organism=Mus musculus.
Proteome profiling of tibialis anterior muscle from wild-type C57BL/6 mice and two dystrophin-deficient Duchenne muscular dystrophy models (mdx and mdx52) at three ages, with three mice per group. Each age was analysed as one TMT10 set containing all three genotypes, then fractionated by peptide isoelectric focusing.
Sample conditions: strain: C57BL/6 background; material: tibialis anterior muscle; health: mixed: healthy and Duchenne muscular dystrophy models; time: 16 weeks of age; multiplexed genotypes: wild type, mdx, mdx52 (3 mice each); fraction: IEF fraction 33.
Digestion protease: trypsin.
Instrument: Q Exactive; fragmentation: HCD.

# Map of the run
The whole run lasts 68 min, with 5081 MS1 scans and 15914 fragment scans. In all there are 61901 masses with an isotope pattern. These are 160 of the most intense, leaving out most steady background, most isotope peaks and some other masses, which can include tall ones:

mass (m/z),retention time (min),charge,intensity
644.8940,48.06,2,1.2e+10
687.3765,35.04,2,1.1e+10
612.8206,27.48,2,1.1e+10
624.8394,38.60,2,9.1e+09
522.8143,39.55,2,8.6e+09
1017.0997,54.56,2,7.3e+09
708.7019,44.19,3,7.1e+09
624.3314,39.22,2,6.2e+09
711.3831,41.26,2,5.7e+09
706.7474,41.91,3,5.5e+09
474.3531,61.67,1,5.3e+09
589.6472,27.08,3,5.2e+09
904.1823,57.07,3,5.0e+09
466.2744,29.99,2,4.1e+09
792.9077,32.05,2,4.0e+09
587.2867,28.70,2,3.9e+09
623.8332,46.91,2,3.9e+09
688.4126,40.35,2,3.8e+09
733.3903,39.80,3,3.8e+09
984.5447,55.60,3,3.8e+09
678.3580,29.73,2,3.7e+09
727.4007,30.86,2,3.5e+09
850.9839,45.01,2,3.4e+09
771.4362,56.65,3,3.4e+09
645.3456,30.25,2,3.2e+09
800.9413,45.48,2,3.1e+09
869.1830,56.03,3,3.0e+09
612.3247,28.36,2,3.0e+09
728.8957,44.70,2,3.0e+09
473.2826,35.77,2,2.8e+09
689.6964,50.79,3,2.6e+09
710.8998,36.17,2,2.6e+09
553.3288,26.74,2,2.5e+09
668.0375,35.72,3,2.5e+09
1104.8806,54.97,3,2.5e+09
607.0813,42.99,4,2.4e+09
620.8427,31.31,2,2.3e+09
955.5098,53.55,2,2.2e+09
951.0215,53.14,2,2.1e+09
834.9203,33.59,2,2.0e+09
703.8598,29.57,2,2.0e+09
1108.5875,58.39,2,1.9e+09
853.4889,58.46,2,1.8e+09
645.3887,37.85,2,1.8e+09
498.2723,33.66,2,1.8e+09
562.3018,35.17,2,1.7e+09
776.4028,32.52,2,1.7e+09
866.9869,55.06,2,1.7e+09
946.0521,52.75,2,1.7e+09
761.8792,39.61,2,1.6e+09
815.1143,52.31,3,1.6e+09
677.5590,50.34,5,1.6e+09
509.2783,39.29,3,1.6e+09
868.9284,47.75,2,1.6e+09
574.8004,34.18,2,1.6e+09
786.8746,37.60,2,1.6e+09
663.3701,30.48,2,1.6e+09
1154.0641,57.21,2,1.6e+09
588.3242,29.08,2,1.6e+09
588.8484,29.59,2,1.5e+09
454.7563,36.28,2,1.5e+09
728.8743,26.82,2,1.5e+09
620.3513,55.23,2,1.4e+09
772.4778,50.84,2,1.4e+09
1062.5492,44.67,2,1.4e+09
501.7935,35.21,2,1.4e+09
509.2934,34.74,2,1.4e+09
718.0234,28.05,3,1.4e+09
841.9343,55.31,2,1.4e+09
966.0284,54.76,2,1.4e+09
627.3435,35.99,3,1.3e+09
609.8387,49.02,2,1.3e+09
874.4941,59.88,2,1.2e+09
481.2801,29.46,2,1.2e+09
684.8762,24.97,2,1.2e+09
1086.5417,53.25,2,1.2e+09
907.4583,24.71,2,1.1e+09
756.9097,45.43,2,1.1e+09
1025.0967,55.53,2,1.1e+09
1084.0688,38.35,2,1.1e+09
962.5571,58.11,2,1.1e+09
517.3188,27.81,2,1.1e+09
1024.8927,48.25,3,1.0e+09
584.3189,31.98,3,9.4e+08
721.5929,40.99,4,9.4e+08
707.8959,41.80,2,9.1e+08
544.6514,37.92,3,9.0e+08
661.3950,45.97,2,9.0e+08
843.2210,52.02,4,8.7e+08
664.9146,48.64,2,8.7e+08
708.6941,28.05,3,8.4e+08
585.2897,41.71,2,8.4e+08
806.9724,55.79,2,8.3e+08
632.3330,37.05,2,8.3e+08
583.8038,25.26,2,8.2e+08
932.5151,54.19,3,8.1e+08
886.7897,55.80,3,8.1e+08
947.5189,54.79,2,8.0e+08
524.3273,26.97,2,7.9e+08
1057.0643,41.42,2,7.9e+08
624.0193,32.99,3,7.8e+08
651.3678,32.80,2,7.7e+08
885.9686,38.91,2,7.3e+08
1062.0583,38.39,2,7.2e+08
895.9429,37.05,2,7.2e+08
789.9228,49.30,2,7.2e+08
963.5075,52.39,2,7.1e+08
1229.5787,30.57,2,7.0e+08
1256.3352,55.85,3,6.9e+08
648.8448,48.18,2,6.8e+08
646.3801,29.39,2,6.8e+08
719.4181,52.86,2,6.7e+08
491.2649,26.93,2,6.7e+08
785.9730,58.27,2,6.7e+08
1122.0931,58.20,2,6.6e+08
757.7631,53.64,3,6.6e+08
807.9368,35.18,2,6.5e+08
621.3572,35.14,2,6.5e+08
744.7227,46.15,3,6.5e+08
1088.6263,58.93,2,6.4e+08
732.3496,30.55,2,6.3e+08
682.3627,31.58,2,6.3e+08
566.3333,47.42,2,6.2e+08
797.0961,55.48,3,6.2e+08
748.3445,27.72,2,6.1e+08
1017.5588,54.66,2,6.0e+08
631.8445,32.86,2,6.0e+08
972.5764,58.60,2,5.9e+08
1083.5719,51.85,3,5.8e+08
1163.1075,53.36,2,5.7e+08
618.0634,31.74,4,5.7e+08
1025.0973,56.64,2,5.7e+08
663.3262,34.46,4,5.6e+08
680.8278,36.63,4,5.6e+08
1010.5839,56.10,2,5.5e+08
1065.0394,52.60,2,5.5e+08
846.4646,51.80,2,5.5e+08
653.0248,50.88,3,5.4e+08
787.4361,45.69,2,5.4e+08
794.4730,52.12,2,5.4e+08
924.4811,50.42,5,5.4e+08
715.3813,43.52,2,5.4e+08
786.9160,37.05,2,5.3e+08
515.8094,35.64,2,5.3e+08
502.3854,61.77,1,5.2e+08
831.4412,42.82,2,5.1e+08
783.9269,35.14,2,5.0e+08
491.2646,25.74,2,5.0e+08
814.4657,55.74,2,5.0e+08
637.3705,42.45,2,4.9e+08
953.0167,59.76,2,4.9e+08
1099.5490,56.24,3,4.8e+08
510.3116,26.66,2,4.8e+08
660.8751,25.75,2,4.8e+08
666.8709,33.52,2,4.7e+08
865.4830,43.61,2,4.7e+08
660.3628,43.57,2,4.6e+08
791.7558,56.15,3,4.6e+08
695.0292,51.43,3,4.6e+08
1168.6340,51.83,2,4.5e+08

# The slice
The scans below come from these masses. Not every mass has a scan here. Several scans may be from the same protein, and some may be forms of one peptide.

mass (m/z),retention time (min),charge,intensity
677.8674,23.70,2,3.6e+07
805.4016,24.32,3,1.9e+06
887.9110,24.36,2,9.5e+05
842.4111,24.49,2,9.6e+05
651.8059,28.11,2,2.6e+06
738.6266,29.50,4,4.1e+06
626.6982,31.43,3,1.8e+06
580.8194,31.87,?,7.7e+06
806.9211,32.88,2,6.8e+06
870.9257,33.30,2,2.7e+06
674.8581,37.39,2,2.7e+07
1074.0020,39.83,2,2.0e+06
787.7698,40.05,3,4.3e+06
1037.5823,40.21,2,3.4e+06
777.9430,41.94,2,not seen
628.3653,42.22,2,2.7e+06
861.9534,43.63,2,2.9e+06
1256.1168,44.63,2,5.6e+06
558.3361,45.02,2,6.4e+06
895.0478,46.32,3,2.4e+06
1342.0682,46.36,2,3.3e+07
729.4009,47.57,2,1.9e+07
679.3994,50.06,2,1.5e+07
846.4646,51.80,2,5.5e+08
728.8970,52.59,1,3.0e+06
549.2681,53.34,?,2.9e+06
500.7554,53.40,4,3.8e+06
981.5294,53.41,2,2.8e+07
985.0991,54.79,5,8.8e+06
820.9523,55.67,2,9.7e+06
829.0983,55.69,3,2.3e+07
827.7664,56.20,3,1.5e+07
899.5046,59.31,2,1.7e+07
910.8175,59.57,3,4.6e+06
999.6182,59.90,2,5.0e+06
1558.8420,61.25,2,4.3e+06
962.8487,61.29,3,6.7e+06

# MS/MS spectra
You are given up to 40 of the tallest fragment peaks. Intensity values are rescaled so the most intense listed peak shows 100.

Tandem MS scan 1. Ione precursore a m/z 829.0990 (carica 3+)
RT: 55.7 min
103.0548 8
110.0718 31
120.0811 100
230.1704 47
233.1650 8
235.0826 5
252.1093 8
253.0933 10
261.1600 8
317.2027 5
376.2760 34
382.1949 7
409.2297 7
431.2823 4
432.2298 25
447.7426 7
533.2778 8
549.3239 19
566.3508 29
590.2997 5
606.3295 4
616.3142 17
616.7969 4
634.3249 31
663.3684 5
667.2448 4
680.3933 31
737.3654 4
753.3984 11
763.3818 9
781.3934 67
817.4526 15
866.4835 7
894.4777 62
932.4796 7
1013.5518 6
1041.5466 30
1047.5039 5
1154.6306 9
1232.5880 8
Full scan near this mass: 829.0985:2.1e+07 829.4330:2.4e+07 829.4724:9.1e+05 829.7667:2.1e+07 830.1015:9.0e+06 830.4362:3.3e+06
Interpretation: (tmt)-SDTTFLFLVGQDDHNW(kyn)K(tmt)
Confidence: probable, 90%
Competing matches: -
From: Acyl-coenzyme A thioesterase 2, mitochondrial (Acot2, Q9QYR9) (or a close relative)
Matched peaks: {"376.2760": "y1", "566.3508": "y2", "680.3933": "y3", "817.4526": "y4", "409.2297": "y4++", "932.4796": "y5", "1047.5039": "y6", "1232.5880": "y8", "616.7969": "y8++", "317.2027": "b1", "432.2298": "b2", "533.2778": "b3", "634.3249": "b4", "781.3934": "b5", "894.4777": "b6", "1041.5466": "b7", "1154.6306": "b8", "549.3239": "y2-NH3", "663.3684": "y3-NH3", "616.3142": "b4-H2O", "763.3818": "b5-H2O", "606.3295": "a4", "753.3984": "a5", "866.4835": "a6", "1013.5518": "a7", "233.1650": "int(FL-CO)", "252.1093": "int(HN)", "253.0933": "int(DH)", "261.1600": "int(FL)", "110.0718": "H immonium", "120.0811": "F immonium", "230.1704": "intact tag"}

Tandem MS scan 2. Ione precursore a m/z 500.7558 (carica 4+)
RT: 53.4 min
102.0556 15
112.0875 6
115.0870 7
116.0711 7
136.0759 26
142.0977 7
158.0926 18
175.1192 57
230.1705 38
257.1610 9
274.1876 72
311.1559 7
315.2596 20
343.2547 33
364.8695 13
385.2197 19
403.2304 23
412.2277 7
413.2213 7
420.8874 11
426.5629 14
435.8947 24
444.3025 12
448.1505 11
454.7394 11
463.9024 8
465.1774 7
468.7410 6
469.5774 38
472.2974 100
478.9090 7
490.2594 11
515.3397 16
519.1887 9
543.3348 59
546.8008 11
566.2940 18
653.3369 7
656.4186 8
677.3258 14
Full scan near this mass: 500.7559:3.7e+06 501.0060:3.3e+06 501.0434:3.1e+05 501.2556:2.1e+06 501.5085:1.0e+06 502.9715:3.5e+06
Interpretation: (tmt)-IEAINQAIANEYEVR, carrying a calcium ion in place of two protons (+37.947 Da) at an undetermined site
Confidence: probable, 90%
Competing matches: -
From: Protein FAM98A (Fam98a, Q3TJZ6)
Matched peaks: {"175.1192": "y1", "274.1876": "y2", "403.2304": "y3", "566.2940": "y4", "343.2547": "b1", "472.2974": "b2", "543.3348": "b3", "656.4186": "b4", "158.0926": "y1-NH3", "257.1610": "y2-NH3", "385.2197": "y3-H2O", "315.2596": "a1", "444.3025": "a2", "515.3397": "a3", "102.0556": "E immonium", "112.0875": "R-NH3 immonium", "136.0759": "Y immonium", "230.1705": "intact tag"}

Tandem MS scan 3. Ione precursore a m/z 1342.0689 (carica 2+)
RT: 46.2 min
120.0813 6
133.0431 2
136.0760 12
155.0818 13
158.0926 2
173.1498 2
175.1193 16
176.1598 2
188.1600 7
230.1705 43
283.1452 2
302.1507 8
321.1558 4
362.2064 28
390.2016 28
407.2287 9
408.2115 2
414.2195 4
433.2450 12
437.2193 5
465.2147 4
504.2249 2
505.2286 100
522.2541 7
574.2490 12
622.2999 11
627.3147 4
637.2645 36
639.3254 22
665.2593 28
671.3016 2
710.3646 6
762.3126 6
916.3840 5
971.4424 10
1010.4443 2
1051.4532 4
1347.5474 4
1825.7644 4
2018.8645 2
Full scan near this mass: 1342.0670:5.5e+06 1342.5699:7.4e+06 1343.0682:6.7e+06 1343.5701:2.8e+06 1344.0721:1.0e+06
Interpretation: (tmt)-C(cam)DC(cam)PPGYSGLSC(cam)ETC(cam)APGFYR
Confidence: confident, 99%
Competing matches: -
From: Laminin subunit alpha-2 (Lama2, Q60675)
Matched peaks: {"175.1193": "y1", "639.3254": "y5", "710.3646": "y6", "971.4424": "y8", "1347.5474": "y11", "2018.8645": "y18", "390.2016": "b1", "505.2286": "b2", "665.2593": "b3", "762.3126": "b4", "916.3840": "b6", "158.0926": "y1-NH3", "321.1558": "y2-NH3", "622.2999": "y5-NH3", "362.2064": "a1", "637.2645": "a3", "155.0818": "int(PG)", "302.1507": "int(PGF)", "465.2147": "int(PGFY)", "120.0813": "F immonium", "133.0431": "C(cam) immonium", "136.0760": "Y immonium", "230.1705": "intact tag"}

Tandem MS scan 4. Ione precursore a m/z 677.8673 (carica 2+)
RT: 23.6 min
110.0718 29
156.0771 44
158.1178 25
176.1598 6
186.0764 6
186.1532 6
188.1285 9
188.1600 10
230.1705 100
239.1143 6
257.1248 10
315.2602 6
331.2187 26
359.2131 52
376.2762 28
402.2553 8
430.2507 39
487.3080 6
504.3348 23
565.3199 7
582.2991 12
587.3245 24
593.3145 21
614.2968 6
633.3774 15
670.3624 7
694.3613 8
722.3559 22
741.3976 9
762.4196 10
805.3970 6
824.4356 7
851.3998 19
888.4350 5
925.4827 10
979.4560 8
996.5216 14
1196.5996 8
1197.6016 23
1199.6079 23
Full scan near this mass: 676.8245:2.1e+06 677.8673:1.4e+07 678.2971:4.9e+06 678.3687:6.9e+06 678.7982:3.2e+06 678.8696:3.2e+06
Interpretation: (tmt)-EAYEEQK(tmt)
Confidence: confident, 99%
Competing matches: -
From: ATP-binding cassette sub-family C member 9 (Abcc9, P70170)
Matched peaks: {"376.2762": "y1", "504.3348": "y2", "633.3774": "y3", "762.4196": "y4", "925.4827": "y5", "996.5216": "y6", "359.2131": "b1", "430.2507": "b2", "593.3145": "b3", "722.3559": "b4", "851.3998": "b5", "979.4560": "b6", "487.3080": "y2-NH3", "331.2187": "a1", "402.2553": "a2", "565.3199": "a3", "694.3613": "a4", "230.1705": "intact tag"}

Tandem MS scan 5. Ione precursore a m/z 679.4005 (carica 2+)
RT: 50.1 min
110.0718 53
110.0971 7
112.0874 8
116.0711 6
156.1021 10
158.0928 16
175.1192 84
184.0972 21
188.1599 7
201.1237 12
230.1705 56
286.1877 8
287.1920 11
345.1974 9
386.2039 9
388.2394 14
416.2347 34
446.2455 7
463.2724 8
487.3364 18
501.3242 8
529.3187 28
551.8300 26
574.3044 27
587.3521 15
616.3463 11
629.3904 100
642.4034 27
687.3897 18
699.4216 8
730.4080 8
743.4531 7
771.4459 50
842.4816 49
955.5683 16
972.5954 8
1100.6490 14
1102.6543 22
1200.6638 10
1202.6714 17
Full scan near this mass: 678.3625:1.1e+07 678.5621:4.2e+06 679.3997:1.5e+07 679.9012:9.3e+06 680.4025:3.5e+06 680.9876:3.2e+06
Interpretation: (tmt)-GELLEAIK(succ)R
Confidence: probable, 90%
Competing matches: -
From: Superoxide dismutase [Mn], mitochondrial (Sod2, P09671)
Matched peaks: {"175.1192": "y1", "587.3521": "y4", "287.1920": "b1", "416.2347": "b2", "529.3187": "b3", "642.4034": "b4", "771.4459": "b5", "842.4816": "b6", "955.5683": "b7", "158.0928": "y1-NH3", "386.2039": "y2-NH3", "463.2724": "y7-NH3++", "388.2394": "a2", "501.3242": "a3", "743.4531": "a5", "112.0874": "R-NH3 immonium", "230.1705": "intact tag"}

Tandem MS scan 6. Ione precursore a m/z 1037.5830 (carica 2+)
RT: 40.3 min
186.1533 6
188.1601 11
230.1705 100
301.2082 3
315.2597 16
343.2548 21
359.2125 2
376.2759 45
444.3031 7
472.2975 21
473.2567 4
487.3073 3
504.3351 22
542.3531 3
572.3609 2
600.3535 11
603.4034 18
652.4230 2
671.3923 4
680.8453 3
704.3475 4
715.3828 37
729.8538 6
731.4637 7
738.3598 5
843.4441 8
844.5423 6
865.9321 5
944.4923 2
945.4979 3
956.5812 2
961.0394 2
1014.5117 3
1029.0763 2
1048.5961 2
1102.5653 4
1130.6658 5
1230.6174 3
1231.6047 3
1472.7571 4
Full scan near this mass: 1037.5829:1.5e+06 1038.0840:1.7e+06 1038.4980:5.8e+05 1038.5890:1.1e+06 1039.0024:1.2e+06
Interpretation: (tmt)-LEQDQTSAQLQVQK(tmt)
Confidence: confident, 99%
Competing matches: -
From: Dystonin (Dst, Q91ZU6)
Matched peaks: {"376.2759": "y1", "504.3351": "y2", "603.4034": "y3", "731.4637": "y4", "844.5423": "y5", "1130.6658": "y8", "343.2548": "b1", "472.2975": "b2", "600.3535": "b3", "715.3828": "b4", "843.4441": "b5", "944.4923": "b6", "1102.5653": "b8", "1230.6174": "b9", "487.3073": "y2-NH3", "671.3923": "y10-H2O++", "315.2597": "a1", "444.3031": "a2", "572.3609": "a3", "1029.0763": "p-NH3++", "230.1705": "intact tag", "945.4979": "b6 13C"}

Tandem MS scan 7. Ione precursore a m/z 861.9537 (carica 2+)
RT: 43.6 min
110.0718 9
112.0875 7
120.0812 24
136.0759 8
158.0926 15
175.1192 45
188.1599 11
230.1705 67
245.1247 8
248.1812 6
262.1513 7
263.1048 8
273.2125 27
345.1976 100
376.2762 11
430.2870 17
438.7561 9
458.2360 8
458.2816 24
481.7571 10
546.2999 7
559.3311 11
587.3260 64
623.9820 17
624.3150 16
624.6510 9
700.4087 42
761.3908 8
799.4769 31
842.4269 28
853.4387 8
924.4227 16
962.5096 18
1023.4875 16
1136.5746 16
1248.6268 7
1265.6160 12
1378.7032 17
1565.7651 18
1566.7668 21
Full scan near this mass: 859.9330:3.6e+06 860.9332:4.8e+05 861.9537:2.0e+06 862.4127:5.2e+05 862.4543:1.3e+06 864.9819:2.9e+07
Interpretation: (tmt)-DIELVM(diox)SQANVSR
Confidence: probable, 90%
Competing matches: -
From: Nascent polypeptide-associated complex subunit alpha, muscle-specific form (Naca, P70670)
Matched peaks: {"175.1192": "y1", "262.1513": "y2", "546.2999": "y5", "761.3908": "y7", "924.4227": "y8", "1023.4875": "y9", "1136.5746": "y10", "1265.6160": "y11", "1378.7032": "y12", "345.1976": "b1", "458.2816": "b2", "587.3260": "b3", "700.4087": "b4", "799.4769": "b5", "962.5096": "b6", "1248.6268": "b9", "158.0926": "y1-NH3", "245.1247": "y2-NH3", "458.2360": "y4-NH3", "430.2870": "a2", "559.3311": "a3", "853.4387": "p-NH3++", "263.1048": "int(VM(diox))", "112.0875": "R-NH3 immonium", "230.1705": "intact tag"}

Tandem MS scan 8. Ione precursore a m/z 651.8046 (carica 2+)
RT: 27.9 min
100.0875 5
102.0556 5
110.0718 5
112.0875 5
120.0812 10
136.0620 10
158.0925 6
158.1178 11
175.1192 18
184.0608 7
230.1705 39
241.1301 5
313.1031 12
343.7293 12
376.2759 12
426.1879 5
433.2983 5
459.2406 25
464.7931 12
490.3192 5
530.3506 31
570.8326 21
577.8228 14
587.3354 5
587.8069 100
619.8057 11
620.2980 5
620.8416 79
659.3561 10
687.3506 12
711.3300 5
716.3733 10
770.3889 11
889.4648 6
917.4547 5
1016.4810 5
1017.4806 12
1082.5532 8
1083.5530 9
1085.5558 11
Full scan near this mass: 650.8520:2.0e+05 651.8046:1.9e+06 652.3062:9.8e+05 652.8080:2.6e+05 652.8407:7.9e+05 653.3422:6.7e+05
Interpretation: (tmt)-GGDEVM(ox)FM(ox)R
Confidence: probable, 90%
Competing matches: -
From: Translocation protein SEC63 homolog (Sec63, Q8VHE0)
Matched peaks: {"175.1192": "y1", "459.2406": "b3", "687.3506": "b5", "158.0925": "y1-NH3", "770.3889": "b6-CH4SO", "917.4547": "b7-CH4SO", "659.3561": "a5", "619.8057": "p-CH4SO++", "102.0556": "E immonium", "112.0875": "R-NH3 immonium", "120.0812": "F immonium", "230.1705": "intact tag"}

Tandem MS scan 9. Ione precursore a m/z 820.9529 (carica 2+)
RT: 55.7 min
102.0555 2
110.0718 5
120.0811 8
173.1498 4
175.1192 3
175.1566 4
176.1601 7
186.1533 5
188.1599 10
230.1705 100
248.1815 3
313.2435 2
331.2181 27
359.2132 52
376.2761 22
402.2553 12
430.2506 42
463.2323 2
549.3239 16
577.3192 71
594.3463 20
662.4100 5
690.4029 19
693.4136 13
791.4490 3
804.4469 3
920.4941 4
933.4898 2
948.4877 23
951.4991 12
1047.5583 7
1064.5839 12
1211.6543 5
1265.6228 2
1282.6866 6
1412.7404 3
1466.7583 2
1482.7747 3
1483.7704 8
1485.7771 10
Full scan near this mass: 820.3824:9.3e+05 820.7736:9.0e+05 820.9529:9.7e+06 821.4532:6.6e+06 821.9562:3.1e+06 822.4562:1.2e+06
Interpretation: (tmt)-EAFLEEVW(diox)K(tmt)
Confidence: probable, 90%
Competing matches: -
From: Valine--tRNA ligase (Vars1, Q9Z1Q9)
Matched peaks: {"376.2761": "y1", "594.3463": "y2", "693.4136": "y3", "951.4991": "y5", "1064.5839": "y6", "1211.6543": "y7", "1282.6866": "y8", "359.2132": "b1", "430.2506": "b2", "577.3192": "b3", "690.4029": "b4", "948.4877": "b6", "1047.5583": "b7", "1265.6228": "b8", "804.4469": "y4-H2O", "933.4898": "y5-H2O", "331.2181": "a1", "402.2553": "a2", "549.3239": "a3", "662.4100": "a4", "920.4941": "a6", "102.0555": "E immonium", "120.0811": "F immonium", "230.1705": "intact tag"}

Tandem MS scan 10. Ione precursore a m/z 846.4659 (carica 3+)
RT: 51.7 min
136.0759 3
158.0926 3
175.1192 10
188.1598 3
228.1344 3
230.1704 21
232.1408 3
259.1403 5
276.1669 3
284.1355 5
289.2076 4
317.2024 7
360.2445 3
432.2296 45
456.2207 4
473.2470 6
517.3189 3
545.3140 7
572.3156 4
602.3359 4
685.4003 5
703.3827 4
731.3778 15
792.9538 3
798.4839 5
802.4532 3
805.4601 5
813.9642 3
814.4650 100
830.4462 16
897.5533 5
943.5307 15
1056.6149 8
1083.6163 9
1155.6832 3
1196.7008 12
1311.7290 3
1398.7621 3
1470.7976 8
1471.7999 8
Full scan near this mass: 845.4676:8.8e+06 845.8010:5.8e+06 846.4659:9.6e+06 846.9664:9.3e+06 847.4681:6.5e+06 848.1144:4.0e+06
Interpretation: unidentified

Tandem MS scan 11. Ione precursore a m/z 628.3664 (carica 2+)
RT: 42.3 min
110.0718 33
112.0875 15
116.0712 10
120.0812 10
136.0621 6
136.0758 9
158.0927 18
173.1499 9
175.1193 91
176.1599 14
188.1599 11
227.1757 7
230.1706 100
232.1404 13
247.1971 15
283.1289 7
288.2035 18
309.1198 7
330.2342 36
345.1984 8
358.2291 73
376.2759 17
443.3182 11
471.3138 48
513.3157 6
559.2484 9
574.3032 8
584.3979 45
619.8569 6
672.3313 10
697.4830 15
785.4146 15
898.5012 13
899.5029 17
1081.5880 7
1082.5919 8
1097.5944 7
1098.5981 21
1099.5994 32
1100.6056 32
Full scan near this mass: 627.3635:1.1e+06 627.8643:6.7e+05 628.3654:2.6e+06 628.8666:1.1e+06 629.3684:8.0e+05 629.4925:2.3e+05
Interpretation: (tmt)-QLLLTAD(-h2o)DR
Confidence: possible, 40%
Competing matches: (tmt)-QLLLTADD(-h2o)R - possible, 40%; (tmt)-QLLLT(-h2o)ADDR - unlikely, 5%
Localization is not certain.
From: Fructose-bisphosphate aldolase A (Aldoa, P05064)
Matched peaks (top candidate): {"175.1193": "y1", "559.2484": "y5", "672.3313": "y6", "785.4146": "y7", "898.5012": "y8", "358.2291": "b1", "471.3138": "b2", "584.3979": "b3", "697.4830": "b4", "158.0927": "y1-NH3", "330.2342": "a1", "443.3182": "a2", "619.8569": "p-NH3++", "227.1757": "int(LL)", "112.0875": "R-NH3 immonium", "230.1706": "intact tag"}

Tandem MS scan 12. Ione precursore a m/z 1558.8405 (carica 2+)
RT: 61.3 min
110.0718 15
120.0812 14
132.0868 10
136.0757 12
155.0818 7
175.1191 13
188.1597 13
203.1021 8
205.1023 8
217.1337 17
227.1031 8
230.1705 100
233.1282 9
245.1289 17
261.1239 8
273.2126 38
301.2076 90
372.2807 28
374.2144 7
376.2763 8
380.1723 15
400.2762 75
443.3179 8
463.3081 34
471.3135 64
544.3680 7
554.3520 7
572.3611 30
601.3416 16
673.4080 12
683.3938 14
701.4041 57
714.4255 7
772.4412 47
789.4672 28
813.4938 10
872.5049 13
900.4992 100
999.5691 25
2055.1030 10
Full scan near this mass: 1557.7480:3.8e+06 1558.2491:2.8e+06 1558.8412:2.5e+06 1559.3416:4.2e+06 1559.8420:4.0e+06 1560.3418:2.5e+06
Interpretation: (tmt)-AVATEAQVPFLAM(ox)AGPEFVEVIGGLGAAR
Confidence: probable, 90%
Competing matches: -
From: Mitochondrial inner membrane m-AAA protease component paraplegin (Spg7, Q3ULF4)
Matched peaks: {"175.1191": "y1", "374.2144": "y4", "601.3416": "y7", "714.4255": "y8", "813.4938": "y9", "301.2076": "b1", "400.2762": "b2", "471.3135": "b3", "572.3611": "b4", "701.4041": "b5", "772.4412": "b6", "900.4992": "b7", "999.5691": "b8", "554.3520": "b4-H2O", "683.3938": "b5-H2O", "273.2126": "a1", "372.2807": "a2", "443.3179": "a3", "544.3680": "a4", "673.4080": "a5", "872.5049": "a7", "155.0818": "int(GP)", "217.1337": "int(PF-CO)", "227.1031": "int(PE)", "245.1289": "int(PF)", "120.0812": "F immonium", "230.1705": "intact tag"}

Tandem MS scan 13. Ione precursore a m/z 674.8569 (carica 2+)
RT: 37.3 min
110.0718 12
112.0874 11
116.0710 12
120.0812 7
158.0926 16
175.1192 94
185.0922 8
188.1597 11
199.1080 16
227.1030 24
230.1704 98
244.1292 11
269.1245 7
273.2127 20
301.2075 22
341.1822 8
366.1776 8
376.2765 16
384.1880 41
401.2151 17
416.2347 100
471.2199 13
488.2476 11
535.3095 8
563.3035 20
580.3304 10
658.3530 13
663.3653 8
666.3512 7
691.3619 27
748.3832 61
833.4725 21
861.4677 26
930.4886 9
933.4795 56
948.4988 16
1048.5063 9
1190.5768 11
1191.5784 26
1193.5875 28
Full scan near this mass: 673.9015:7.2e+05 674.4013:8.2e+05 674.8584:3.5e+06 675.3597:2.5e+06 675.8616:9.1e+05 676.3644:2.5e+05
Interpretation: (tmt)-ADFQGISPER
Confidence: confident, 99%
Competing matches: -
From: Dolichyl-diphosphooligosaccharide--protein glycosyltransferase subunit DAD1 (Dad1, P61804)
Matched peaks: {"175.1192": "y1", "401.2151": "y3", "488.2476": "y4", "658.3530": "y6", "933.4795": "y8", "1048.5063": "y9", "301.2075": "b1", "416.2347": "b2", "563.3035": "b3", "691.3619": "b4", "748.3832": "b5", "861.4677": "b6", "948.4988": "b7", "158.0926": "y1-NH3", "384.1880": "y3-NH3", "471.2199": "y4-NH3", "930.4886": "b7-H2O", "273.2127": "a1", "535.3095": "a3", "663.3653": "a4", "833.4725": "a6", "185.0922": "int(SP)", "199.1080": "int(PE-CO)", "227.1030": "int(PE)", "112.0874": "R-NH3 immonium", "120.0812": "F immonium", "230.1704": "intact tag"}

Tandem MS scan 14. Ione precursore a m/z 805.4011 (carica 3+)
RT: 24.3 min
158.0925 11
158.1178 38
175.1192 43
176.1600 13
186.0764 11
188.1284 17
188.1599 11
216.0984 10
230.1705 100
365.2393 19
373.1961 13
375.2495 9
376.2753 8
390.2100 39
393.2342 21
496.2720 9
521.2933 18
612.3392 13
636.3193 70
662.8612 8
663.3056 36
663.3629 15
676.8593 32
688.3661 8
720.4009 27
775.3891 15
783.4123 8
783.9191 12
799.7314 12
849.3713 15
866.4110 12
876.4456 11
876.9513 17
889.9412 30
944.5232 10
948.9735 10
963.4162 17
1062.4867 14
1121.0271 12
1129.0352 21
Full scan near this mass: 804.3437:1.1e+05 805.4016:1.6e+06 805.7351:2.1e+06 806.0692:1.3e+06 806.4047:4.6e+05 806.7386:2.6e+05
Interpretation: (tmt)-YQDTEK(tmt)EVNGESGESQR
Confidence: confident, 99%
Competing matches: -
From: Cell death regulator Aven (Aven, Q9D9K3)
Matched peaks: {"175.1192": "y1", "390.2100": "y3", "663.3056": "y6", "849.3713": "y8", "963.4162": "y9", "1062.4867": "y10", "889.9412": "y14++", "393.2342": "b1", "521.2933": "b2", "636.3193": "b3", "866.4110": "b5", "612.3392": "b6++", "676.8593": "b7++", "783.4123": "b9++", "876.4456": "b11++", "158.0925": "y1-NH3", "365.2393": "a1", "799.7314": "p-NH3+++", "216.0984": "int(SQ)", "230.1705": "intact tag", "783.9191": "b9++ 13C", "876.9513": "b11++ 13C"}

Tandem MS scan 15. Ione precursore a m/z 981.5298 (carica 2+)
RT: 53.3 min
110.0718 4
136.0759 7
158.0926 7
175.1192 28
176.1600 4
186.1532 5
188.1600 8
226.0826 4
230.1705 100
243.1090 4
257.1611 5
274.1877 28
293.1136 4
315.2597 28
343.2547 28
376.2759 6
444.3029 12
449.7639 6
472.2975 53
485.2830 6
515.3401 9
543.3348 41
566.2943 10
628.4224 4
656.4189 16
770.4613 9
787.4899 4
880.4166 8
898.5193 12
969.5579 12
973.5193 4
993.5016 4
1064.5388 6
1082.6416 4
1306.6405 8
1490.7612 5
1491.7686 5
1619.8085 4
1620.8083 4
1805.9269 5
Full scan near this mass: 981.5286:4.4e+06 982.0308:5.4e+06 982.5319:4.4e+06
Relative to scan 2, this peptide measures about 37.95 Da lighter. Shared peaks include that scan's b1, b2, b3, b4, y1, y2 and y4.
Interpretation: (tmt)-IEAINQAIANEYEVR
Confidence: confident, 99%
Competing matches: -
From: Protein FAM98A (Fam98a, Q3TJZ6)
Matched peaks: {"175.1192": "y1", "274.1877": "y2", "566.2943": "y4", "880.4166": "y7", "993.5016": "y8", "1064.5388": "y9", "1306.6405": "y11", "1490.7612": "y13", "1619.8085": "y14", "343.2547": "b1", "472.2975": "b2", "543.3348": "b3", "656.4189": "b4", "770.4613": "b5", "898.5193": "b6", "969.5579": "b7", "1082.6416": "b8", "158.0926": "y1-NH3", "257.1611": "y2-NH3", "315.2597": "a1", "444.3029": "a2", "515.3401": "a3", "628.4224": "a4", "243.1090": "int(NQ)", "293.1136": "int(EY)", "136.0759": "Y immonium", "230.1705": "intact tag", "1491.7686": "y13 13C", "1620.8083": "y14 13C"}

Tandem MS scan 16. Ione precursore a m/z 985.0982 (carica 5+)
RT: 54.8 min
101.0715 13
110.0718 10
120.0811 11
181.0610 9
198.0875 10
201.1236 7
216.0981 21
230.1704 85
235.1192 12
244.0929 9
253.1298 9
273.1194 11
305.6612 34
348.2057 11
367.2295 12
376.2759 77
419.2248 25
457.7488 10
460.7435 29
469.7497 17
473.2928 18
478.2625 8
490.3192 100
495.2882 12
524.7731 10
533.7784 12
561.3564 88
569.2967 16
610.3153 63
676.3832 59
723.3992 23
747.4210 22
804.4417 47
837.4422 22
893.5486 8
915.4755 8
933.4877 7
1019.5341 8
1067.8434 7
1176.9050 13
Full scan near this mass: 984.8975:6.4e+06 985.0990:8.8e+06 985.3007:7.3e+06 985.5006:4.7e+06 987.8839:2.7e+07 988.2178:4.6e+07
Interpretation: (tmt)-HGADINTQASDSASALYEASK(tmt)NEHEDVVEFLLSQGADANK(tmt) selected as M+2
Confidence: likely, 75%
Competing matches: (tmt)-HGADINTQASDSASALYEASK(tmt)N(deam)EHEDVVEFLLSQGADANK(tmt) selected as M+1 - unlikely, 15%
The 1 Da shift has two readings: isotope or deamidation.
From: Ankyrin repeat and SOCS box protein 2 (Asb2, Q8K0L0)
Matched peaks (top candidate): {"376.2759": "y1", "490.3192": "y2", "561.3564": "y3", "676.3832": "y4", "747.4210": "y5", "804.4417": "y6", "1019.5341": "y8", "367.2295": "b1", "495.2882": "b3", "610.3153": "b4", "305.6612": "b4++", "723.3992": "b5", "837.4422": "b6", "419.2248": "b6++", "469.7497": "b7++", "533.7784": "b8++", "569.2967": "b9++", "473.2928": "y2-NH3", "915.4755": "y7-NH3", "457.7488": "y7-H2O++", "460.7435": "b7-H2O++", "524.7731": "b8-H2O++", "198.0875": "int(NT-H2O)", "201.1236": "int(LS)", "216.0981": "int(NT)", "244.0929": "int(NE)", "273.1194": "int(SQG)", "101.0715": "Q immonium", "110.0718": "H immonium", "120.0811": "F immonium", "230.1704": "intact tag"}

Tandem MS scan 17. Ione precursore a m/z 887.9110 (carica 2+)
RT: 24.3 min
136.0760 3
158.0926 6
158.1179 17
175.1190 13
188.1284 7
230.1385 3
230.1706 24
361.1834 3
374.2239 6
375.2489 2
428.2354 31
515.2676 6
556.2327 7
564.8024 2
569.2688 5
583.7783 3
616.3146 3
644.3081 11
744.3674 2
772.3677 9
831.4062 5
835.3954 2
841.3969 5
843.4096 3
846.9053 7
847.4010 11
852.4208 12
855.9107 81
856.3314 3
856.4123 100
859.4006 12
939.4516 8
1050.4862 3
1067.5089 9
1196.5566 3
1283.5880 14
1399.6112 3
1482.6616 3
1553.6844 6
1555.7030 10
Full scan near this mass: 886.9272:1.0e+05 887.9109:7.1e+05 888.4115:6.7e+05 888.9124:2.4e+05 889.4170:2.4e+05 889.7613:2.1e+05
Interpretation: (tmt)-M(ox)DSEQSPSVGYSSR
Confidence: confident, 99%
Competing matches: -
From: Endoribonuclease Dicer (Dicer1, Q8R418)
Matched peaks: {"175.1190": "y1", "569.2688": "y5", "852.4208": "y8", "939.4516": "y9", "1067.5089": "y10", "1196.5566": "y11", "1283.5880": "y12", "158.0926": "y1-NH3", "835.3954": "y8-NH3", "1050.4862": "y10-NH3", "428.2354": "b2-CH4SO", "515.2676": "b3-CH4SO", "644.3081": "b4-CH4SO", "772.3677": "b5-CH4SO", "859.4006": "b6-CH4SO", "855.9107": "p-CH4SO++", "136.0760": "Y immonium", "230.1706": "intact tag", "856.4123": "p-CH4SO++ 13C"}

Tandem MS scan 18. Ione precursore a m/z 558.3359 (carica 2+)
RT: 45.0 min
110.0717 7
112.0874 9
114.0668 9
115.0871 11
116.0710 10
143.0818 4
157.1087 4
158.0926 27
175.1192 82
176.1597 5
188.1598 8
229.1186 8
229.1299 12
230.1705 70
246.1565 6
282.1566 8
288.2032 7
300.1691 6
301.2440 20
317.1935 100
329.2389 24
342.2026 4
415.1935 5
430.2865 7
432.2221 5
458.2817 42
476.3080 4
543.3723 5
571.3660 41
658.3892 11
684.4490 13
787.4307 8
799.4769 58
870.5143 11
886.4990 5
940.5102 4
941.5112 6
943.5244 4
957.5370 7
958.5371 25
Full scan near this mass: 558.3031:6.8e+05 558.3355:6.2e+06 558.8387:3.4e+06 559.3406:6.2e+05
Interpretation: (tmt)-VELLDAAR
Confidence: confident, 99%
Competing matches: -
From: N-acylglucosamine 2-epimerase (Renbp, P82343)
Matched peaks: {"175.1192": "y1", "246.1565": "y2", "317.1935": "y3", "432.2221": "y4", "658.3892": "y6", "787.4307": "y7", "329.2389": "b1", "458.2817": "b2", "571.3660": "b3", "684.4490": "b4", "799.4769": "b5", "870.5143": "b6", "157.1087": "y1-H2O", "158.0926": "y1-NH3", "229.1299": "y2-NH3", "300.1691": "y3-NH3", "415.1935": "y4-NH3", "301.2440": "a1", "430.2865": "a2", "543.3723": "a3", "115.0871": "int(AA-CO)", "143.0818": "int(AA)", "229.1186": "int(LD)", "342.2026": "int(LLD)", "112.0874": "R-NH3 immonium", "230.1705": "intact tag"}

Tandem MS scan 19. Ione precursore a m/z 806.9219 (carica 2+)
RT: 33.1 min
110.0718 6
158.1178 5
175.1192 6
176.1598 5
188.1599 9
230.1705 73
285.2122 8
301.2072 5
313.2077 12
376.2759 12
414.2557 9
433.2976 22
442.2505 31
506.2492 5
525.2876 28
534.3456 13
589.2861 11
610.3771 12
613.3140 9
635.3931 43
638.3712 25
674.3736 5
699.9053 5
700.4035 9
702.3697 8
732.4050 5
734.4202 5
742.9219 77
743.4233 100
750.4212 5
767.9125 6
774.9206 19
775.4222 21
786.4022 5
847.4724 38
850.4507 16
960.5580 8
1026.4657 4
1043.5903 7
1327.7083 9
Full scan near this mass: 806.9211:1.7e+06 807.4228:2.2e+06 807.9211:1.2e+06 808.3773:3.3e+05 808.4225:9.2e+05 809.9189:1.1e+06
Interpretation: (tmt)-M(ox)EM(ox)LPDTTGK(tmt)
Confidence: confident, 99%
Competing matches: -
From: Synaptopodin-2 (Synpo2, Q91YE8)
Matched peaks: {"376.2759": "y1", "433.2976": "y2", "534.3456": "y3", "635.3931": "y4", "750.4212": "y5", "847.4724": "y6", "960.5580": "y7", "506.2492": "b2", "732.4050": "y5-H2O", "1043.5903": "y8-CH4SO", "442.2505": "b2-CH4SO", "589.2861": "b3-CH4SO", "702.3697": "b4-CH4SO", "774.9206": "p-CH4SO++", "230.1705": "intact tag", "775.4222": "p-CH4SO++ 13C"}

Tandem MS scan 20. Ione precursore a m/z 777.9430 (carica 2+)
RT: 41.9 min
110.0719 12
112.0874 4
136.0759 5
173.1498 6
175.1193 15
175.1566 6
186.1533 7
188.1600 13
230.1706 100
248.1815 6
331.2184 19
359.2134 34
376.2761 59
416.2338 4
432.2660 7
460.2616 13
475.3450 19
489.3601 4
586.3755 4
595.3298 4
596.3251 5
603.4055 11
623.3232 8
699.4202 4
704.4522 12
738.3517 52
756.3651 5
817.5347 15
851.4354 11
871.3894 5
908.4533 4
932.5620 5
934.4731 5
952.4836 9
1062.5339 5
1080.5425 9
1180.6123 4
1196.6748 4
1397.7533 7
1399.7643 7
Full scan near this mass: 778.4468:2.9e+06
Interpretation: (tmt)-ETYDLTQVK(tmt)
Confidence: confident, 99%
Competing matches: -
From: La ribonucleoprotein 4B (Larp4b, A0ABJ3HP94)
Matched peaks: {"376.2761": "y1", "475.3450": "y2", "603.4055": "y3", "704.4522": "y4", "817.5347": "y5", "932.5620": "y6", "1196.6748": "y8", "359.2134": "b1", "460.2616": "b2", "623.3232": "b3", "738.3517": "b4", "851.4354": "b5", "952.4836": "b6", "1080.5425": "b7", "586.3755": "y3-NH3", "934.4731": "b6-H2O", "1062.5339": "b7-H2O", "331.2184": "a1", "432.2660": "a2", "595.3298": "a3", "136.0759": "Y immonium", "230.1706": "intact tag"}

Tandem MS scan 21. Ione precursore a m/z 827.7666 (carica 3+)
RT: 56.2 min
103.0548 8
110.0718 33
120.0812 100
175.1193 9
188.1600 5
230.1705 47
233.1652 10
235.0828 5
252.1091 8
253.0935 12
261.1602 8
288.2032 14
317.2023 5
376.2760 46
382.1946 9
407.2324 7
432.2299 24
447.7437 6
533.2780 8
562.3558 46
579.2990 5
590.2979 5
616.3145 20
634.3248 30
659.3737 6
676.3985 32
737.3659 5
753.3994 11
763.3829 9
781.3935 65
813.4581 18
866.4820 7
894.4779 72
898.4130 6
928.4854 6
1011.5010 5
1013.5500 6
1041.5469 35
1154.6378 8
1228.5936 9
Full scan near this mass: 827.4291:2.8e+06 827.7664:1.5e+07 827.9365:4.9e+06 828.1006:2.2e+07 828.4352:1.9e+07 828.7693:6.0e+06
Compared with scan 1, this peptide measures about 4.00 Da lighter. The peaks in common include scan 1's b2, b3, b4, b5, b6, b7, b8 and y1. Shifted by that mass, divided by the ion's charge: scan 1's y2 to 562.3558, y3 to 676.3985, y4 to 813.4581, y4++ to 407.2324, y5 to 928.4854.
Interpretation: (tmt)-SDTTFLFLVGQDDHNWK(tmt)
Confidence: confident, 99%
Competing matches: -
From: Acyl-coenzyme A thioesterase 2, mitochondrial (Acot2, Q9QYR9) (or a close relative)
Matched peaks: {"376.2760": "y1", "562.3558": "y2", "676.3985": "y3", "813.4581": "y4", "407.2324": "y4++", "928.4854": "y5", "1228.5936": "y8", "317.2023": "b1", "432.2299": "b2", "533.2780": "b3", "634.3248": "b4", "781.3935": "b5", "894.4779": "b6", "1041.5469": "b7", "1154.6378": "b8", "659.3737": "y3-NH3", "616.3145": "b4-H2O", "763.3829": "b5-H2O", "753.3994": "a5", "866.4820": "a6", "1013.5500": "a7", "233.1652": "int(FL-CO)", "252.1091": "int(HN)", "253.0935": "int(DH)", "261.1602": "int(FL)", "110.0718": "H immonium", "120.0812": "F immonium", "230.1705": "intact tag"}

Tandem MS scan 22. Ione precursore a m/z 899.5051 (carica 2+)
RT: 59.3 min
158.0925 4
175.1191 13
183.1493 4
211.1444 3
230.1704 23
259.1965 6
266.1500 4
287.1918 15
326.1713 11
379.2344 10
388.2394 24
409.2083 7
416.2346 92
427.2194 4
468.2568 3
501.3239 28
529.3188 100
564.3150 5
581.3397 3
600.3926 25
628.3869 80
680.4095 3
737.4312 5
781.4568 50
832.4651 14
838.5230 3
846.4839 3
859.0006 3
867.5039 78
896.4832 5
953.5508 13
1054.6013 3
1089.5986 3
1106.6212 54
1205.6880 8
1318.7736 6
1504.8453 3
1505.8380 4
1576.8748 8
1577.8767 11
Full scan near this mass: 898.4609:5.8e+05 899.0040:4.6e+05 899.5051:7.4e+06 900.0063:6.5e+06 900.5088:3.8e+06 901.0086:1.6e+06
Interpretation: (tmt)-GELVPLDTVLD(-h2o)M(ox)LR
Confidence: probable, 90%
Competing matches: -
From: Adenylate kinase isoenzyme 1 (Ak1, Q9R0Y5)
Matched peaks: {"175.1191": "y1", "287.1918": "b1", "416.2346": "b2", "529.3188": "b3", "628.3869": "b4", "838.5230": "b6", "953.5508": "b7", "1054.6013": "b8", "158.0925": "y1-NH3", "468.2568": "y4-CH4SO", "581.3397": "y5-CH4SO", "680.4095": "y6-CH4SO", "781.4568": "y7-CH4SO", "896.4832": "y8-CH4SO", "1106.6212": "y10-CH4SO", "1205.6880": "y11-CH4SO", "1318.7736": "y12-CH4SO", "259.1965": "a1", "388.2394": "a2", "501.3239": "a3", "600.3926": "a4", "867.5039": "p-CH4SO++", "183.1493": "int(PL-CO)", "211.1444": "int(PL)", "326.1713": "int(PLD)", "427.2194": "int(PLDT)", "230.1704": "intact tag"}

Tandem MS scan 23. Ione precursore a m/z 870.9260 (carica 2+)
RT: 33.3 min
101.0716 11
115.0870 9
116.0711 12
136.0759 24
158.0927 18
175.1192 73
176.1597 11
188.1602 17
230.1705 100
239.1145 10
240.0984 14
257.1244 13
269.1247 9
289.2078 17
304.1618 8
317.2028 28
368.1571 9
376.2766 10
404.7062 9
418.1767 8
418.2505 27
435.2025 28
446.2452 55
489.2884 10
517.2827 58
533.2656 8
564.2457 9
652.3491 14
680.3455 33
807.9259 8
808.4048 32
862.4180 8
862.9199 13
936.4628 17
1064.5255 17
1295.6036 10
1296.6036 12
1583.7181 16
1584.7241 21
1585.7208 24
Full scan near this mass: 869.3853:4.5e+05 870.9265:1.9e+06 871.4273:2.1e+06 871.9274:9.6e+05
Interpretation: (tmt)-SEAYQQQIEMER
Confidence: confident, 99%
Competing matches: -
From: Dystonin (Dst, Q91ZU6)
Matched peaks: {"175.1192": "y1", "304.1618": "y2", "435.2025": "y3", "564.2457": "y4", "1295.6036": "y10", "317.2028": "b1", "446.2452": "b2", "517.2827": "b3", "680.3455": "b4", "808.4048": "b5", "936.4628": "b6", "1064.5255": "b7", "158.0927": "y1-NH3", "418.1767": "y3-NH3", "289.2078": "a1", "418.2505": "a2", "489.2884": "a3", "652.3491": "a4", "862.4180": "p-NH3++", "257.1244": "int(QQ)", "101.0716": "Q immonium", "136.0759": "Y immonium", "230.1705": "intact tag", "862.9199": "p-NH3++ 13C", "1296.6036": "y10 13C"}

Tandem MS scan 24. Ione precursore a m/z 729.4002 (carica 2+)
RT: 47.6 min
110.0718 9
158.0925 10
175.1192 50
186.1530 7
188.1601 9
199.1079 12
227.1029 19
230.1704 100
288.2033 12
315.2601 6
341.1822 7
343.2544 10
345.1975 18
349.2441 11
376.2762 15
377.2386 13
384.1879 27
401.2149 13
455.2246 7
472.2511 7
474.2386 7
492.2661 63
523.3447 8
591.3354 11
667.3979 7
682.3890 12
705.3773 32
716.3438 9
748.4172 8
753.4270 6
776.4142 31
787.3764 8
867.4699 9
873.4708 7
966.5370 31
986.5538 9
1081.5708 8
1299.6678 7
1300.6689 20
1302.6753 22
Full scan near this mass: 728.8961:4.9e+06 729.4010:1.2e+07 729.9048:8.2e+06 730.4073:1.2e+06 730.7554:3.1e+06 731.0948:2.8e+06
Interpretation: (tmt)-FDVNAPLAPER
Confidence: confident, 99%
Competing matches: -
From: Ankyrin repeat and SOCS box protein 2 (Asb2, Q8K0L0)
Matched peaks: {"175.1192": "y1", "401.2149": "y3", "472.2511": "y4", "682.3890": "y6", "753.4270": "y7", "867.4699": "y8", "966.5370": "y9", "1081.5708": "y10", "377.2386": "b1", "492.2661": "b2", "591.3354": "b3", "705.3773": "b4", "776.4142": "b5", "873.4708": "b6", "986.5538": "b7", "158.0925": "y1-NH3", "384.1879": "y3-NH3", "455.2246": "y4-NH3", "349.2441": "a1", "748.4172": "a5", "199.1079": "int(PE-CO)", "227.1029": "int(PE)", "230.1704": "intact tag"}

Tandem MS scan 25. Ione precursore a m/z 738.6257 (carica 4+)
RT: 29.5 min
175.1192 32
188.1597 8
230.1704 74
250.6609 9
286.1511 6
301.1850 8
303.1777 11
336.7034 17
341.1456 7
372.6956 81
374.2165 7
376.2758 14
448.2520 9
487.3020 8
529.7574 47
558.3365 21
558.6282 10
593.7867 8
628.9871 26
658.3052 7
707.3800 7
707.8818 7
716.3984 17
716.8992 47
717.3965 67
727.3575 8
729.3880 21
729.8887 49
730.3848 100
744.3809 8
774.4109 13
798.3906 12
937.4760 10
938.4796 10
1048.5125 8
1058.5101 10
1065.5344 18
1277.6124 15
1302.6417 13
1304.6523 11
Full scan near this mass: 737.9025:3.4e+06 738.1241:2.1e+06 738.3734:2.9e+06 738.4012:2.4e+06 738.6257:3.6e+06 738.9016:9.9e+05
Interpretation: (tmt)-NREDAAGDQEK(tmt)PDQYSEALAQR selected as M+2
Confidence: confident, 99%
Competing matches: -
From: Myomegalin (Pde4dip, Q80YT7)
Matched peaks: {"175.1192": "y1", "303.1777": "y2", "374.2165": "y3", "487.3020": "y4", "558.3365": "y5", "774.4109": "y7", "937.4760": "y8", "1065.5344": "y9", "1277.6124": "y11", "250.6609": "b2++", "744.3809": "b4", "372.6956": "b4++", "1058.5101": "b8", "529.7574": "b8++", "593.7867": "b9++", "658.3052": "b10++", "628.9871": "b13+++", "286.1511": "y2-NH3", "1048.5125": "y9-NH3", "727.3575": "b4-NH3", "798.3906": "b5-NH3", "341.1456": "int(PDQ)", "230.1704": "intact tag", "938.4796": "y8 13C"}

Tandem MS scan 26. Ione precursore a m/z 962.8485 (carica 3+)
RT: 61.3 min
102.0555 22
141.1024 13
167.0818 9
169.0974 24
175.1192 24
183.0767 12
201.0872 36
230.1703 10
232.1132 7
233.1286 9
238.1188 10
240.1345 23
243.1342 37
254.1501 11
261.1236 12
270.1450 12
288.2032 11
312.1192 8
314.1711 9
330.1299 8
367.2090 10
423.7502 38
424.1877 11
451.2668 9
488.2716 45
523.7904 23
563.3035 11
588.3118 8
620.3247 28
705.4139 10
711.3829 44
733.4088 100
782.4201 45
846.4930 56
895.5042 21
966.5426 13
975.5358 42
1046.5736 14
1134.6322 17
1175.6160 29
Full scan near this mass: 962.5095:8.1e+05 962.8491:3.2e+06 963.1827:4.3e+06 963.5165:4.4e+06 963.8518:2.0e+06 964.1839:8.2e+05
Interpretation: (tmt)-GFEGLLLVDDDLLGVIGHSNFGTIR
Confidence: likely, 80%
Competing matches: -
From: E3 ubiquitin-protein ligase RNF123 (Rnf123, Q5XPI3), if the peptide is right
Matched peaks: {"175.1192": "y1", "288.2032": "y2", "563.3035": "b3", "620.3247": "b4", "733.4088": "b5", "846.4930": "b6", "705.4139": "a5", "330.1299": "int(VDD)", "102.0555": "E immonium", "230.1703": "intact tag"}

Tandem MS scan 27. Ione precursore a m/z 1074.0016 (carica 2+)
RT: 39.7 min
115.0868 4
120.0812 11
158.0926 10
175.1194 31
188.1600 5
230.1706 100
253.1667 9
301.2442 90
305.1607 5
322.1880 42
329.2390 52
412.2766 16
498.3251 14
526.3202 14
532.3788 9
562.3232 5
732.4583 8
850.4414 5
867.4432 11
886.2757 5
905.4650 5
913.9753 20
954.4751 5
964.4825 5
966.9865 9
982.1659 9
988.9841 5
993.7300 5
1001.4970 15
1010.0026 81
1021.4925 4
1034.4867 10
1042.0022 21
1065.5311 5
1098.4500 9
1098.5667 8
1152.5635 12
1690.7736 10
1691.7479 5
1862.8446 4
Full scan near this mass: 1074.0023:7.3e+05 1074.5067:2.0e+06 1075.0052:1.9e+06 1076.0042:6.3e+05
Interpretation: (tmt)-VM(ox)NM(ox)EESTNGSLAAEFR
Confidence: probable, 90%
Competing matches: -
From: Signal transducer and activator of transcription (Stat1, A0A087WSP5)
Matched peaks: {"175.1194": "y1", "322.1880": "y2", "850.4414": "y8", "964.4825": "y9", "1065.5311": "y10", "1152.5635": "y11", "329.2390": "b1", "158.0926": "y1-NH3", "305.1607": "y2-NH3", "412.2766": "b2-CH4SO", "526.3202": "b3-CH4SO", "301.2442": "a1", "562.3232": "a3", "1042.0022": "p-CH4SO++", "120.0812": "F immonium", "230.1706": "intact tag"}

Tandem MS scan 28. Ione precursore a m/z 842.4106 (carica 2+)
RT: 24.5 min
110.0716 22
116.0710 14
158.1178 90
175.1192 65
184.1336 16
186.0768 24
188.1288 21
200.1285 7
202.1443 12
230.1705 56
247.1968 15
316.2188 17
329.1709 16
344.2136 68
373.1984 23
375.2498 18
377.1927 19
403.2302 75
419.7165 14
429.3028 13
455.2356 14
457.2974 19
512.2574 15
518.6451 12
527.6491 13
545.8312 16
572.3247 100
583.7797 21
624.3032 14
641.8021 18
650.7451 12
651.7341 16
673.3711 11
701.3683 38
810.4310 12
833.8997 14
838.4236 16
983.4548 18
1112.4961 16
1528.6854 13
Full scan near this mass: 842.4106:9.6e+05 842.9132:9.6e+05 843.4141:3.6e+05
Interpretation: (tmt)-NIDEHANE(me)DVER
Confidence: likely, 80%
Competing matches: (tmt)-NIDEHANED(me)VER - unlikely, 5%
Localization is not certain.
From: Ras-related protein Rab-10 (Rab10, P61027)
Matched peaks (top candidate): {"175.1192": "y1", "403.2302": "y3", "983.4548": "y8", "1112.4961": "y9", "344.2136": "b1", "457.2974": "b2", "572.3247": "b3", "701.3683": "b4", "838.4236": "b5", "455.2356": "b6++", "512.2574": "b7++", "316.2188": "a1", "429.3028": "a2", "673.3711": "a4", "810.4310": "a5", "833.8997": "p-NH3++", "110.0716": "H immonium", "230.1705": "intact tag"}

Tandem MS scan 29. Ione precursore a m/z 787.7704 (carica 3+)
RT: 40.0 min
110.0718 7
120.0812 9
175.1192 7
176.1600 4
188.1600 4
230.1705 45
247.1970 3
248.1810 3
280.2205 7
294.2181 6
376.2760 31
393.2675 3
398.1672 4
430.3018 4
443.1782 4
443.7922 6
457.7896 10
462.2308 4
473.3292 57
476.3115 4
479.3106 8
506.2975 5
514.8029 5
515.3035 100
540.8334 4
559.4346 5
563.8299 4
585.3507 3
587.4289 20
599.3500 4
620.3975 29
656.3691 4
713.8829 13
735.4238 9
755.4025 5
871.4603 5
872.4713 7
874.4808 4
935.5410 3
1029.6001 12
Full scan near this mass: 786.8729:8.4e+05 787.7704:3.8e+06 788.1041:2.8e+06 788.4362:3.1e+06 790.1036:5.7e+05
Interpretation: (tmt)-K(tmt)PTEDPANDTVDFPK(tmt)
Confidence: confident, 99%
Competing matches: -
From: Catenin delta-1 (Ctnnd1, P30999)
Matched peaks: {"376.2760": "y1", "473.3292": "y2", "620.3975": "y3", "735.4238": "y4", "935.5410": "y6", "587.4289": "b1", "294.2181": "b1++", "393.2675": "b3++", "457.7896": "b4++", "1029.6001": "b5", "515.3035": "b5++", "563.8299": "b6++", "599.3500": "b7++", "656.3691": "b8++", "713.8829": "b9++", "871.4603": "b12++", "506.2975": "b5-H2O++", "755.4025": "b10-H2O++", "559.4346": "a1", "398.1672": "int(DPAN)", "443.1782": "int(PTED)", "120.0812": "F immonium", "230.1705": "intact tag"}

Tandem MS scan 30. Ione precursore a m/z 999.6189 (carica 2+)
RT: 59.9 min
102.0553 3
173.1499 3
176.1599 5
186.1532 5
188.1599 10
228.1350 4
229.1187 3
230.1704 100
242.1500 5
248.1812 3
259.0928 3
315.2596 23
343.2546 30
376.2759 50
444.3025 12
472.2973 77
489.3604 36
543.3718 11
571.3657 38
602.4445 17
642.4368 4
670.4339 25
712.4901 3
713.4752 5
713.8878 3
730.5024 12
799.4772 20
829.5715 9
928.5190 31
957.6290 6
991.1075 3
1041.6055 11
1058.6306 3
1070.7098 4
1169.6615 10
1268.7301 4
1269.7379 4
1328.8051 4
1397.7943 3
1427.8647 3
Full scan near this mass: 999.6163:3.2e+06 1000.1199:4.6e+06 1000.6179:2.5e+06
Interpretation: (tmt)-IEVVEELQVQILK(tmt)
Confidence: confident, 99%
Competing matches: -
From: E3 ubiquitin-protein ligase RNF123 (Rnf123, Q5XPI3)
Matched peaks: {"376.2759": "y1", "489.3604": "y2", "602.4445": "y3", "730.5024": "y4", "829.5715": "y5", "957.6290": "y6", "1070.7098": "y7", "1328.8051": "y9", "1427.8647": "y10", "343.2546": "b1", "472.2973": "b2", "571.3657": "b3", "670.4339": "b4", "799.4772": "b5", "928.5190": "b6", "1041.6055": "b7", "1169.6615": "b8", "1268.7301": "b9", "712.4901": "y4-H2O", "713.4752": "y4-NH3", "315.2596": "a1", "444.3025": "a2", "543.3718": "a3", "642.4368": "a4", "991.1075": "p-NH3++", "228.1350": "int(QV)", "229.1187": "int(EV)", "242.1500": "int(LQ)", "259.0928": "int(EE)", "102.0553": "E immonium", "230.1704": "intact tag", "1269.7379": "b9 13C"}

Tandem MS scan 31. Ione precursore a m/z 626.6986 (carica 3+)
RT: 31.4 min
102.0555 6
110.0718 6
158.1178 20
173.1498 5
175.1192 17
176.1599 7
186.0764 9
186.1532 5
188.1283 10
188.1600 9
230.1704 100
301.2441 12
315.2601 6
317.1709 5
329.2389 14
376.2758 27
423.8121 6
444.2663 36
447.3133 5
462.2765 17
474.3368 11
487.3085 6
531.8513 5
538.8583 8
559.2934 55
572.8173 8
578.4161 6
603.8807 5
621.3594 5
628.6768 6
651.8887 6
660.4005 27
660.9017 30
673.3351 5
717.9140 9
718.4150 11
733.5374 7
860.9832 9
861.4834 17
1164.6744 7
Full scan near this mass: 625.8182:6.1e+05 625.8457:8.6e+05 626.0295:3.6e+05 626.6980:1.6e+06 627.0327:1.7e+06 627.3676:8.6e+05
Interpretation: (tmt)-VDDNEETIK(tmt)K(tmt)
Confidence: confident, 99%
Competing matches: -
From: Adenylate kinase isoenzyme 1 (Ak1, Q9R0Y5)
Matched peaks: {"376.2758": "y1", "733.5374": "y2", "423.8121": "y3++", "474.3368": "y4++", "538.8583": "y5++", "660.4005": "y7++", "717.9140": "y8++", "329.2389": "b1", "444.2663": "b2", "559.2934": "b3", "673.3351": "b4", "651.8887": "y7-NH3++", "301.2441": "a1", "102.0555": "E immonium", "230.1704": "intact tag", "660.9017": "y7++ 13C", "718.4150": "y8++ 13C"}

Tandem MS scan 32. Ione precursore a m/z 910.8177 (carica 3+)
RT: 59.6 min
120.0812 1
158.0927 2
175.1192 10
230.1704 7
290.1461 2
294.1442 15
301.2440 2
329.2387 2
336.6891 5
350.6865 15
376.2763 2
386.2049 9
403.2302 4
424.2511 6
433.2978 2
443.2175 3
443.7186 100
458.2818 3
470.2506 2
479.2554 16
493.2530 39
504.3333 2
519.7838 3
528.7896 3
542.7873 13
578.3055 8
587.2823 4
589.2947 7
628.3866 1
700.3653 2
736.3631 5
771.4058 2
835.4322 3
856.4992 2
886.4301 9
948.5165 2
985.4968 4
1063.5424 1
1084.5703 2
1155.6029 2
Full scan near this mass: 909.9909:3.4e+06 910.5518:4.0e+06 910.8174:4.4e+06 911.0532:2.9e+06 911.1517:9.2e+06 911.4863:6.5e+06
Interpretation: (tmt)-GHM(diox)LADVVAIIGTQDIVFGEIDR
Confidence: probable, 90%
Competing matches: -
From: NADH dehydrogenase [ubiquinone] iron-sulfur protein 2, mitochondrial (Ndufs2, Q91WD5)
Matched peaks: {"175.1192": "y1", "290.1461": "y2", "403.2302": "y3", "589.2947": "y5", "736.3631": "y6", "835.4322": "y7", "948.5165": "y8", "1063.5424": "y9", "424.2511": "b2", "587.2823": "b3", "294.1442": "b3++", "700.3653": "b4", "350.6865": "b4++", "771.4058": "b5", "386.2049": "b5++", "886.4301": "b6", "443.7186": "b6++", "985.4968": "b7", "493.2530": "b7++", "1084.5703": "b8", "542.7873": "b8++", "1155.6029": "b9", "578.3055": "b9++", "158.0927": "y1-NH3", "120.0812": "F immonium", "230.1704": "intact tag"}

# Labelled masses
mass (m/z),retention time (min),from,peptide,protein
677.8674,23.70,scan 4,(tmt)-EAYEEQK(tmt),Abcc9
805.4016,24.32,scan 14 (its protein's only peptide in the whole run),(tmt)-YQDTEK(tmt)EVNGESGESQR,Aven (rests on one peptide)
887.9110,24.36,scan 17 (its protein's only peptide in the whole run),(tmt)-M(ox)DSEQSPSVGYSSR,Dicer1 (rests on one peptide)
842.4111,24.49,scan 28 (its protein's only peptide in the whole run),(tmt)-NIDEHANE(me)DVER (site uncertain),Rab10 (rests on one peptide)
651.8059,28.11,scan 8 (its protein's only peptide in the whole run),(tmt)-GGDEVM(ox)FM(ox)R,Sec63 (rests on one peptide)
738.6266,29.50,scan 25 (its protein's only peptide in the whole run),(tmt)-NREDAAGDQEK(tmt)PDQYSEALAQR selected as M+2,Pde4dip (rests on one peptide)
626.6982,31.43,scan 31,(tmt)-VDDNEETIK(tmt)K(tmt),Ak1
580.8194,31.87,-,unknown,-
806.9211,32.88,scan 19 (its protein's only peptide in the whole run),(tmt)-M(ox)EM(ox)LPDTTGK(tmt),Synpo2 (rests on one peptide)
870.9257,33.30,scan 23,(tmt)-SEAYQQQIEMER,Dst
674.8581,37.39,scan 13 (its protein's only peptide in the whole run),(tmt)-ADFQGISPER,Dad1 (rests on one peptide)
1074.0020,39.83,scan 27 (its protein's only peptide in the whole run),(tmt)-VM(ox)NM(ox)EESTNGSLAAEFR,Stat1 (rests on one peptide)
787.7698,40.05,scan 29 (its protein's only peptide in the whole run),(tmt)-K(tmt)PTEDPANDTVDFPK(tmt),Ctnnd1 (rests on one peptide)
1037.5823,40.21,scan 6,(tmt)-LEQDQTSAQLQVQK(tmt),Dst
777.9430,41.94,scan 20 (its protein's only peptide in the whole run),(tmt)-ETYDLTQVK(tmt),Larp4b (rests on one peptide)
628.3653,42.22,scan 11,(tmt)-QLLLTAD(-h2o)DR (site uncertain),Aldoa
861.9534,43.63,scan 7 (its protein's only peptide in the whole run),(tmt)-DIELVM(diox)SQANVSR,Naca (rests on one peptide)
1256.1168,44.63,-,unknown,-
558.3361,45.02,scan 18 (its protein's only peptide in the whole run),(tmt)-VELLDAAR,Renbp (rests on one peptide)
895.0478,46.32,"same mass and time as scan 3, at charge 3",(tmt)-C(cam)DC(cam)PPGYSGLSC(cam)ETC(cam)APGFYR,Lama2
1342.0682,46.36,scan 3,(tmt)-C(cam)DC(cam)PPGYSGLSC(cam)ETC(cam)APGFYR,Lama2
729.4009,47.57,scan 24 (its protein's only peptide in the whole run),(tmt)-FDVNAPLAPER,Asb2 (rests on one peptide)
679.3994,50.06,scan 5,(tmt)-GELLEAIK(succ)R,Sod2
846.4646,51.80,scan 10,unknown,-
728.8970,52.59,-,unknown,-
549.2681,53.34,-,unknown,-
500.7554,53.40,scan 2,(tmt)-IEAINQAIANEYEVR with a calcium ion in place of two protons (+37.947 Da) (unlocalised),Fam98a
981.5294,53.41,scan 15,(tmt)-IEAINQAIANEYEVR,Fam98a
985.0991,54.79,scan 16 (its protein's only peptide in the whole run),(tmt)-HGADINTQASDSASALYEASK(tmt)NEHEDVVEFLLSQGADANK(tmt) selected as M+2 (uncertain),Asb2 (rests on one peptide)
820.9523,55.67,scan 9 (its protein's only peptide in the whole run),(tmt)-EAFLEEVW(diox)K(tmt),Vars1 (rests on one peptide)
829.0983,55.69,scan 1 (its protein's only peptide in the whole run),(tmt)-SDTTFLFLVGQDDHNW(kyn)K(tmt),Acot2 (or a close relative) (rests on one peptide)
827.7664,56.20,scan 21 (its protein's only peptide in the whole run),(tmt)-SDTTFLFLVGQDDHNWK(tmt),Acot2 (or a close relative) (rests on one peptide)
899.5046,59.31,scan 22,(tmt)-GELVPLDTVLD(-h2o)M(ox)LR,Ak1
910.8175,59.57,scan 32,(tmt)-GHM(diox)LADVVAIIGTQDIVFGEIDR,Ndufs2
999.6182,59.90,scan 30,(tmt)-IEVVEELQVQILK(tmt),Rnf123
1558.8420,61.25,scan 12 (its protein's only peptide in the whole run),(tmt)-AVATEAQVPFLAM(ox)AGPEFVEVIGGLGAAR,Spg7 (rests on one peptide)
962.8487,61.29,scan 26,(tmt)-GFEGLLLVDDDLLGVIGHSNFGTIR (uncertain),"Rnf123, if the peptide is right"

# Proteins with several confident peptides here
- Scans 6 and 23: 2 peptides of Dystonin (Dst, Q91ZU6). These scans cover residues 5681-5694 and 6137-6148 of its 7393 residues.
- Scans 16 and 24: 2 peptides of Ankyrin repeat and SOCS box protein 2 (Asb2, Q8K0L0). These scans cover residues 293-332 and 393-403 of its 634 residues.
- Scans 22 and 31: 2 peptides of Adenylate kinase isoenzyme 1 (Ak1, Q9R0Y5). These scans cover residues 64-77 and 139-148 of its 194 residues.